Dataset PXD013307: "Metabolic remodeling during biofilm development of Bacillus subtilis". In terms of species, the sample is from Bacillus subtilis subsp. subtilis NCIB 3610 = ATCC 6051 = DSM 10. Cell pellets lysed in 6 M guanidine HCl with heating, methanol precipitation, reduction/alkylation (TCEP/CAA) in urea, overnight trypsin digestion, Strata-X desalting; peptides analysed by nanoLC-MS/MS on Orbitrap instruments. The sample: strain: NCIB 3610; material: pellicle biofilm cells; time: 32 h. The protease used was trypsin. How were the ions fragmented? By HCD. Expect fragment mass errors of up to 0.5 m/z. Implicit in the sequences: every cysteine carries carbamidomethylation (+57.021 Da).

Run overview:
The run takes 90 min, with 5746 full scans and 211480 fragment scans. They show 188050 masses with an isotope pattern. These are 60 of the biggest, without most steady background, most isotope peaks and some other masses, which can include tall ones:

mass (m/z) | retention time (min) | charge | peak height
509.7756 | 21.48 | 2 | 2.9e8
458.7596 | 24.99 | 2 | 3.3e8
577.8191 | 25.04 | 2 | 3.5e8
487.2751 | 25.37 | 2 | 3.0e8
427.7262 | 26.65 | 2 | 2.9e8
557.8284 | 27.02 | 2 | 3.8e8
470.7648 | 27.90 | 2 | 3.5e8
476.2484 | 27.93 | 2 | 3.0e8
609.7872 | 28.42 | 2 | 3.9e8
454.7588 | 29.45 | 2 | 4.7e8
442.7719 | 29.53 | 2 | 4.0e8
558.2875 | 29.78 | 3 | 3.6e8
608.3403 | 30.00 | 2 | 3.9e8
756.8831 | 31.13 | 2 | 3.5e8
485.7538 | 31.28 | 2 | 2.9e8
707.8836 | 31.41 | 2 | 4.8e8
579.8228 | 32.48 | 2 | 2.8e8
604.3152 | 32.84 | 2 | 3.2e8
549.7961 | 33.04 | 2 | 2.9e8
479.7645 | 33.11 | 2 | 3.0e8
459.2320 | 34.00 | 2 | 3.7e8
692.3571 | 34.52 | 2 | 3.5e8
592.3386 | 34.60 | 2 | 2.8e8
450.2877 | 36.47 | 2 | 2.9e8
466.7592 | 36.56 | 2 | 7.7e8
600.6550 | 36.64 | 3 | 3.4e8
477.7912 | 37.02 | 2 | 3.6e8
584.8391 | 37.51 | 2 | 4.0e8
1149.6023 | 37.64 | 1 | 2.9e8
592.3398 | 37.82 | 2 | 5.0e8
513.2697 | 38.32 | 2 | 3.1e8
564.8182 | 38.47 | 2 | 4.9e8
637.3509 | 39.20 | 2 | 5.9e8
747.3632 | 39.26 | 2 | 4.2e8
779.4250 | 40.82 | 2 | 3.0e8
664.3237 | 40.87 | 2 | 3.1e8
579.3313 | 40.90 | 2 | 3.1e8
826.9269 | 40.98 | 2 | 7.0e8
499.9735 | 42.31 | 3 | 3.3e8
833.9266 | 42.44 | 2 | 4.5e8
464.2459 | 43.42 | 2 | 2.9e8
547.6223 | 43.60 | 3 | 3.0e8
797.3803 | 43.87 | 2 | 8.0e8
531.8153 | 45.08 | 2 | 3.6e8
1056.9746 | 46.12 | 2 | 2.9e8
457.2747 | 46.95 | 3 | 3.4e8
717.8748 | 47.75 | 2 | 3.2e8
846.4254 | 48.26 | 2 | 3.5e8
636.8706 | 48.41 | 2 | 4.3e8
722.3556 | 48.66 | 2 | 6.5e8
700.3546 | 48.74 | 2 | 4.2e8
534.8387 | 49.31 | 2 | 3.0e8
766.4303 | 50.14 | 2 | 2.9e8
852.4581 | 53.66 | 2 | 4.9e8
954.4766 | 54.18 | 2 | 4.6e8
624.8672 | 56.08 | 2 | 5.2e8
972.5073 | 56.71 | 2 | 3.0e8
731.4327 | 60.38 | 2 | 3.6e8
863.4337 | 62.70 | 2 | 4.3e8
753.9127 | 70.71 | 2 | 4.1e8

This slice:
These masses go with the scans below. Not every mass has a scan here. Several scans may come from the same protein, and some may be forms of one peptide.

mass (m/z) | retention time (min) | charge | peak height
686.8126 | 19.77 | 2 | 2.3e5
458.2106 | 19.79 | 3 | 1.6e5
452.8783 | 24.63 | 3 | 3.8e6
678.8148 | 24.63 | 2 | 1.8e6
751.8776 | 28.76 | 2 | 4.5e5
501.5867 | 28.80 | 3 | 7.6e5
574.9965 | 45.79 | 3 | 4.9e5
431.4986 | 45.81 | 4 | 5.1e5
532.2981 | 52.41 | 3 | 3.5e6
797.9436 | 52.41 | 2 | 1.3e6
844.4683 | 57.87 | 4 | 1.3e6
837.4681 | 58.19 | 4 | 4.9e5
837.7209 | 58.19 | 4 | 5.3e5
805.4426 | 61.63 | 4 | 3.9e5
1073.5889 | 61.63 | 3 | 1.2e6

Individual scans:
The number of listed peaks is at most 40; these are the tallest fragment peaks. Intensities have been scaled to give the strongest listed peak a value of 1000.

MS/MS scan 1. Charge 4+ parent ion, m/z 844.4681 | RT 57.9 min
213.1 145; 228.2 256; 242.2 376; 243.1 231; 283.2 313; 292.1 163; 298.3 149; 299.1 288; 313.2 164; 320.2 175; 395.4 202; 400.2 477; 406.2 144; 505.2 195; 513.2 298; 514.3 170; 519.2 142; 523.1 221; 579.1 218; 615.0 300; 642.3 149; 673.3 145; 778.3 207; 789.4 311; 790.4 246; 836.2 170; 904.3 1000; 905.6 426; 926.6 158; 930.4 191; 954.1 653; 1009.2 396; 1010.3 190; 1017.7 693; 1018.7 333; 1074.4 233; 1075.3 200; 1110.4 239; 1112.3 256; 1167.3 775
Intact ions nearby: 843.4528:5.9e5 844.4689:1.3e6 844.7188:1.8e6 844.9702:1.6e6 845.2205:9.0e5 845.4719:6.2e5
Fragment ions: b3 298.3, y6++ 395.4, y3 400.2, y4 513.2, b12++ 615.0, y5 642.3, y21+++ 778.3, y6 789.4, y7 or y16++ 904.3, b9 930.4, y18++ or y8 1017.7, y19++ 1074.4
Peptide call: LALQNAGYVINAIQVGGYKPSTVIDFEIPKR (prob. 0.90)
From: Alpha-galactosidase (melA, O34645)

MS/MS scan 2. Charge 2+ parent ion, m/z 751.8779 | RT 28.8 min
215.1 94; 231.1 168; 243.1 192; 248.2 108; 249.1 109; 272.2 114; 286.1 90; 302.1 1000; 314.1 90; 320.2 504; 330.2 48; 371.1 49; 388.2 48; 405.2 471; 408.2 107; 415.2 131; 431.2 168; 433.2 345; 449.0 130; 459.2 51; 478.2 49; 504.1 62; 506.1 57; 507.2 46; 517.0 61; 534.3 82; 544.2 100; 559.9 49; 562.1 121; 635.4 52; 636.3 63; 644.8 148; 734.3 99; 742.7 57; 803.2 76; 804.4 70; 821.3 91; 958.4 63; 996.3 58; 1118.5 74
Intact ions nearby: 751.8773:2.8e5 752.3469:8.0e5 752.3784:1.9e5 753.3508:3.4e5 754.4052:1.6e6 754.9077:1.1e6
Fragment ions: b2 215.1, y2-NH3 231.1, y2 248.2, b3 272.2, y3 408.2, y4 507.2, y9++ 559.9, y5 635.4, y11++ 644.8, y6 734.3, y7-H2O 803.2, y7 821.3, y8 958.4, y9 1118.5
Peptide call: TIGLCHSVQVCTK (prob. 0.99)
From: Alpha-galactosidase (melA, O34645)

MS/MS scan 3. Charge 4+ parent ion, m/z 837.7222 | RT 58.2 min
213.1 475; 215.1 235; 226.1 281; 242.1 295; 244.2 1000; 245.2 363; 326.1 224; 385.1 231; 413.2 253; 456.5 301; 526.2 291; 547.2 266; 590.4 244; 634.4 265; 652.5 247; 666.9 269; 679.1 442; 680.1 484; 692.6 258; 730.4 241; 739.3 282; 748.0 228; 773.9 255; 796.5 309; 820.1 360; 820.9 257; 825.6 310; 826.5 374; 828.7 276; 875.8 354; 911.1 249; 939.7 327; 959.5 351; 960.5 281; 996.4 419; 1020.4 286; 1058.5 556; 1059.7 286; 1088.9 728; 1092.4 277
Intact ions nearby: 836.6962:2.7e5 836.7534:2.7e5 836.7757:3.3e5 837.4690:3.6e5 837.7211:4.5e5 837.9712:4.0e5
Fragment ions: y2-H2O 226.1, b2 242.1, y2 244.2, b13++ 679.1, y6-H2O 730.4, b7 739.3, b8 796.5, y16++ 875.8, y17++ 939.7, b9 959.5, y18++ 996.4, b10 1058.5, y20++ 1088.9
Peptide call: KLALQNAGYVINAIQVGGYKPSTVIDFEIPK as its M+1 isotope (prob. 0.85)
From: Alpha-galactosidase (melA, O34645)

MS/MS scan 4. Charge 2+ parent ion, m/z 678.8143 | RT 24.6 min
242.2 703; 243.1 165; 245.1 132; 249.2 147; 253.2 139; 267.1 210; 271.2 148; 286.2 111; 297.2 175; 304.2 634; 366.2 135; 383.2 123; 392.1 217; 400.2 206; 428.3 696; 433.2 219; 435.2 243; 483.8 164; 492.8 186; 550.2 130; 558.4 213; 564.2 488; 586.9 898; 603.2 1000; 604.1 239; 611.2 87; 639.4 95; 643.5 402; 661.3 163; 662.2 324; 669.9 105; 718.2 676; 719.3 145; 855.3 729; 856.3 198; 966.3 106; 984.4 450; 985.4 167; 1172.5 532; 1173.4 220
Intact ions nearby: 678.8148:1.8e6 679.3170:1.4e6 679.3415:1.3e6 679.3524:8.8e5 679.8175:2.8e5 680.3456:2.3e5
Fragment ions: b3 242.2, y2-H2O 286.2, y2 304.2, y7++ 428.3, y3 433.2, y8-H2O++ 483.8, y8++ 492.8, y9++ 558.4, y10++ 586.9, y5 603.2, y5 M+1 604.1, b6 639.4, y11++ 643.5, precursor-H2O++ 669.9, y6 718.2, y6 M+1 719.3, y7 855.3, y7 M+1 856.3, y8-H2O 966.3, y8 984.4, y8 M+1 985.4, y10 1172.5, y10 M+1 1173.4
Peptide call: ALGMEHDGIEER (prob. 0.99)
From: Alpha-galactosidase (melA, O34645)

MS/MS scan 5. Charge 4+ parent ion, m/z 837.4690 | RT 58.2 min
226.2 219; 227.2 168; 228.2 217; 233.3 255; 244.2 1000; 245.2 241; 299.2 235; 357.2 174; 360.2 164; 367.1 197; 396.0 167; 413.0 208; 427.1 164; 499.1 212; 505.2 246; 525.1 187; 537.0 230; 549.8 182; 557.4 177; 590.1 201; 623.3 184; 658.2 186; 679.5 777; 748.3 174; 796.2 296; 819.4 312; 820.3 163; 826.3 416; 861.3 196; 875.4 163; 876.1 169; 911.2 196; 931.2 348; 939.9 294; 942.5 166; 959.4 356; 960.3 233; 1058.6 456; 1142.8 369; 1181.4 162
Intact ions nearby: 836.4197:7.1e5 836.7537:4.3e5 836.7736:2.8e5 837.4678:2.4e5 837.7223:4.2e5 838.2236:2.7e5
Fragment ions: y2 244.2, y3 357.2, y11++ 623.3, y6 748.3, b8 796.2, y15++ 826.3, y7 861.3, y16++ 875.4, y17++ 939.9, y8-H2O or b9-NH3 942.5, b9 959.4, b10 1058.6
Peptide call: KLALQNAGYVINAIQVGGYKPSTVIDFEIPK (prob. 0.90)
From: Alpha-galactosidase (melA, O34645)

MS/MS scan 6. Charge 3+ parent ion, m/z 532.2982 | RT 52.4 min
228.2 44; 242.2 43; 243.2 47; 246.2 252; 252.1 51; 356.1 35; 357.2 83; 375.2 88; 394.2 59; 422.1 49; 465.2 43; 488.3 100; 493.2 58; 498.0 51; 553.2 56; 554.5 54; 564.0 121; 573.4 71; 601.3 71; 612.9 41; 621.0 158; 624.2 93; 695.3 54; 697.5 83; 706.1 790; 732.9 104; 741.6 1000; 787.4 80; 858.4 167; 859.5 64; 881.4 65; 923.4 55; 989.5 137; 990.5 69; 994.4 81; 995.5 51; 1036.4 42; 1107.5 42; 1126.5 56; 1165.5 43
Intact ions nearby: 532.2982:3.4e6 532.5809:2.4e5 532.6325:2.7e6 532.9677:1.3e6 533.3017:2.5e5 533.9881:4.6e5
Fragment ions: b3 242.2, y2 246.2, y3-H2O 357.2, y3 375.2, y6++ 394.2, y4 488.3, y9++ 564.0, y5 601.3, y10++ 621.0, y12-NH3++ 697.5, y12++ 706.1, y13++ 741.6, y6 787.4, y7 858.4, y7 M+1 859.5, y8 989.5, y8 M+1 990.5, b9 994.4, b9 M+1 995.5, b10 1107.5, y9 1126.5
Peptide call: IAGINHMAWLLEVK (prob. 0.99)
From: Alpha-galactosidase (melA, O34645)

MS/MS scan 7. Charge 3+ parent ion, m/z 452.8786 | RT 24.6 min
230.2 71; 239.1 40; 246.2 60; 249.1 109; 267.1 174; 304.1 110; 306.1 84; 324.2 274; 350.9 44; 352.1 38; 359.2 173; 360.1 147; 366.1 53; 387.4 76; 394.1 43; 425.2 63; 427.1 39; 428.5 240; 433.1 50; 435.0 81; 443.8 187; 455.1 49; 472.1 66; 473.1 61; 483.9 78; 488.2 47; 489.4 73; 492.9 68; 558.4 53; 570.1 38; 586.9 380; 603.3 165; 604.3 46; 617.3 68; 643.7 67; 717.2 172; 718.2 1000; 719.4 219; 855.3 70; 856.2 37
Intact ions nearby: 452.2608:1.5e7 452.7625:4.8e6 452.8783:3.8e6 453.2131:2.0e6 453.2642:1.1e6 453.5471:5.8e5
Same neutral mass as scan 4, at another charge and at about the same time. Recurring here: that scan's y3, y5, y6, y7, y7++, y8++, y9++ and y10++.
Fragment ions: y2 304.1, y7++ 428.5, y3 433.1, y8++ 492.9, y9++ 558.4, y10++ 586.9, y5 603.3, y5 M+1 604.3, y6 718.2, y6 M+1 719.4, y7 855.3, y7 M+1 856.2
Peptide call: ALGMEHDGIEER (prob. 0.99)
From: Alpha-galactosidase (melA, O34645)

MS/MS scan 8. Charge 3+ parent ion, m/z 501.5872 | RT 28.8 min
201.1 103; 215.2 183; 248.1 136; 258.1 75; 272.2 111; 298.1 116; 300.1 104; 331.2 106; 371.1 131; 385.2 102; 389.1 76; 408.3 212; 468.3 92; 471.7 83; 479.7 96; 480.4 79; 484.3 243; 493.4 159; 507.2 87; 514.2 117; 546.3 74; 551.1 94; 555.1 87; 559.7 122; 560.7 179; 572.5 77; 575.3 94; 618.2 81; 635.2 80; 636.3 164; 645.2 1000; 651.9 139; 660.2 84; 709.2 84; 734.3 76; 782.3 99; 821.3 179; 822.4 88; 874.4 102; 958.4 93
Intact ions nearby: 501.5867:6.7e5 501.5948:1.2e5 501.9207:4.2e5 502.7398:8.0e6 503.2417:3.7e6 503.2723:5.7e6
The same neutral mass as scan 2, at another charge and at about the same time. The peaks in common include that scan's y3, y4, y5, y6, y7, y8, y9++ and y11++.
Fragment ions: b2 215.2, y2 248.1, b3 272.2, b4 or b7++ 385.2, y3 408.3, y8++ 479.7, y4 507.2, y9++ 559.7, y5-NH3 618.2, y5 635.2, y11++ 645.2, y6 734.3, y7 821.3, y7 M+1 822.4, y8 958.4
Peptide call: TIGLCHSVQVCTK (prob. 0.99)
From: Alpha-galactosidase (melA, O34645)

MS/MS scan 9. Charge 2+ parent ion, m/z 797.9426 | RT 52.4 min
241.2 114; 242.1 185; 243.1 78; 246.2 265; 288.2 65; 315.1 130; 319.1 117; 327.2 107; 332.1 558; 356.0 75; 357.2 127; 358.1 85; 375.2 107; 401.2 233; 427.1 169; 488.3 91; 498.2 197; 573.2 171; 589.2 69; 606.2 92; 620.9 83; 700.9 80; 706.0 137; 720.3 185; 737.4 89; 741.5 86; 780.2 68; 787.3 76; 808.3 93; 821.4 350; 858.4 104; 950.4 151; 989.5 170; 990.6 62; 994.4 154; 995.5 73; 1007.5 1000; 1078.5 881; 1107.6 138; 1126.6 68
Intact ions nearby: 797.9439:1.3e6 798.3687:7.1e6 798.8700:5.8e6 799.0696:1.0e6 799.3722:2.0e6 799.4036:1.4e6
The same neutral mass as scan 6, at another charge and at about the same time. The peaks in common include scan 6's y4, y6, y7, y8, y9, y10++, y12++ and y13++.
Fragment ions: b3 242.1, y2 246.2, a4 327.2, y3-H2O 357.2, y3 375.2, y4 488.3, b6-NH3 589.2, b6 606.2, y10++ 620.9, y12++ 706.0, b7-NH3 720.3, b7 737.4, y13++ 741.5, y6 787.3, b8 808.3, y7 858.4, y8 989.5, y8 M+1 990.6, b9 994.4, b9 M+1 995.5, b10 1107.6, y9 1126.6
Peptide call: IAGINHMAWLLEVK (prob. 0.99)
From: Alpha-galactosidase (melA, O34645)

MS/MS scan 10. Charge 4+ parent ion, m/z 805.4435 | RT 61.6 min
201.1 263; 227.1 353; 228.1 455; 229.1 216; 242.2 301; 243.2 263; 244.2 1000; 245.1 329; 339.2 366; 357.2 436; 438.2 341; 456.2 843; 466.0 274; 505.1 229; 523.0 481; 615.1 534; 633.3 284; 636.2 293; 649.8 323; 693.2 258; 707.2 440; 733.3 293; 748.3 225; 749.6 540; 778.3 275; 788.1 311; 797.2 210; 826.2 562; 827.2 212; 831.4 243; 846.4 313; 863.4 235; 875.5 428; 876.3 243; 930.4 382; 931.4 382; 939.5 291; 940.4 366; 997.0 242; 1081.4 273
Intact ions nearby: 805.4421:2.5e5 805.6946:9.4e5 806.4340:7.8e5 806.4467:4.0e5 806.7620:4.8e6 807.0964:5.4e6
Against scan 5, this peptide measures about 128.10 Da lighter. The peaks in common include scan 5's y2, y3, y6, y15++, y16++ and y17++. Shifted by that mass: scan 5's b9 to 831.4 (b8 here), b10 to 930.4 (b9 here).
Fragment ions: y2 244.2, y3-H2O 339.2, y3 357.2, b9++ 466.0, y5 633.3, y6 748.3, y15++ 826.2, b8 831.4, y16++ 875.5, b9 930.4, y17++ 939.5
Peptide call: LALQNAGYVINAIQVGGYKPSTVIDFEIPK (prob. 0.90)
From: Alpha-galactosidase (melA, O34645)

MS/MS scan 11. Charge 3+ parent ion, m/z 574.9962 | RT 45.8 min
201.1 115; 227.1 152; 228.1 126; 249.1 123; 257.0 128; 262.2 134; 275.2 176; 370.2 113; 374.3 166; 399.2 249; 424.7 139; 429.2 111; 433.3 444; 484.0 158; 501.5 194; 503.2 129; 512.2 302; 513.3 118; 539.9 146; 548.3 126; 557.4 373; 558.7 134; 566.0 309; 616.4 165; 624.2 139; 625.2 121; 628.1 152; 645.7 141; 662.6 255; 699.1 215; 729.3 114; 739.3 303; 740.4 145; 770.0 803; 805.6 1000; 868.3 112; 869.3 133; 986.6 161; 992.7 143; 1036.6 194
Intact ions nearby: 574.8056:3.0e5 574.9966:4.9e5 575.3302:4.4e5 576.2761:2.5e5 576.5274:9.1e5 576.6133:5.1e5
Compared with scan 6, this peptide measures about 128.09 Da heavier. Moved by the same mass: scan 6's y2 to 374.3 (y3 here), y3 to 503.2 (y4 here), y4 to 616.4 (y5 here), y5 to 729.3 (y6 here), y7 to 986.6 (y8 here).
Fragment ions: y2 275.2, y3 374.3, y4 503.2, y5 616.4, y10++ 628.1, y6 729.3, y13++ 770.0, y14++ 805.6, y8 986.6
Peptide call: IAGINHMAWLLEVKK (prob. 0.99)
From: Alpha-galactosidase (melA, O34645)

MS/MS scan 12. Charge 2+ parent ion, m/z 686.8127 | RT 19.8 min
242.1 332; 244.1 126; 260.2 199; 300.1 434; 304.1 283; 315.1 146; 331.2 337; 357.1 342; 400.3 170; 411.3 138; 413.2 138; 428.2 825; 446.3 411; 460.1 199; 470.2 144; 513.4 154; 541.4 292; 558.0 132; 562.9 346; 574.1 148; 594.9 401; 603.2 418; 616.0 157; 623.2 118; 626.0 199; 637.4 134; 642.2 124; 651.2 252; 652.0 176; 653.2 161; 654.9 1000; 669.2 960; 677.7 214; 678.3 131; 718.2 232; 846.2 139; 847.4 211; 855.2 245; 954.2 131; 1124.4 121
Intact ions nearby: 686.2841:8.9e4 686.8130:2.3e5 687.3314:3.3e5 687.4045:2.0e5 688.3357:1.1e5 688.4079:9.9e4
Against scan 4, the neutral mass is about 16.00 Da heavier. Shared peaks include that scan's b3, y2, y5, y6, y7 and y7++. Shifted by that mass, divided by the ion's charge: scan 4's y10++ to 594.9, y11++ to 651.2.
Fragment ions: b3 242.1, y2 304.1, y7++ 428.2, y10++ 594.9, y5 603.2, y11-H2O++ 642.2, y11++ 651.2, precursor-H2O++ 677.7, y6 718.2, y7 855.2
Peptide call: ALGM(+15.99)EHDGIEER (prob. 0.99)
From: Alpha-galactosidase (melA, O34645)

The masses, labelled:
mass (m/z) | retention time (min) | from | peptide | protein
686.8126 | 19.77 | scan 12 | ALGM(+15.99)EHDGIEER | melA
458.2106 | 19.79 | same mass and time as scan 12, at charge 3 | ALGM(+15.99)EHDGIEER | melA
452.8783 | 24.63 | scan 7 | ALGMEHDGIEER | melA
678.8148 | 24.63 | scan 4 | ALGMEHDGIEER | melA
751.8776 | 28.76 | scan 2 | TIGLCHSVQVCTK | melA
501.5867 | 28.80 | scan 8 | TIGLCHSVQVCTK | melA
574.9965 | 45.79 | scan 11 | IAGINHMAWLLEVKK | melA
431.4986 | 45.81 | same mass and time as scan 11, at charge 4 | IAGINHMAWLLEVKK | melA
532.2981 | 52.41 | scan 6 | IAGINHMAWLLEVK | melA
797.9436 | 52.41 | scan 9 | IAGINHMAWLLEVK | melA
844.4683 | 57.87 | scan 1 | LALQNAGYVINAIQVGGYKPSTVIDFEIPKR | melA
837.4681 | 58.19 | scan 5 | KLALQNAGYVINAIQVGGYKPSTVIDFEIPK | melA
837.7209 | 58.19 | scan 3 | KLALQNAGYVINAIQVGGYKPSTVIDFEIPK as its M+1 isotope | melA
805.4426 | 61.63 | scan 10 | LALQNAGYVINAIQVGGYKPSTVIDFEIPK | melA
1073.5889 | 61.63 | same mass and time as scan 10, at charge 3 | LALQNAGYVINAIQVGGYKPSTVIDFEIPK | melA

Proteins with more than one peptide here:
- Scans 1, 2, 3, 4, 5, 6, 7, 8, 9, 10, 11 and 12: 7 peptides of Alpha-galactosidase (melA, O34645). These scans cover residues 70-101, 165-177 and 182-208 of its 432 residues.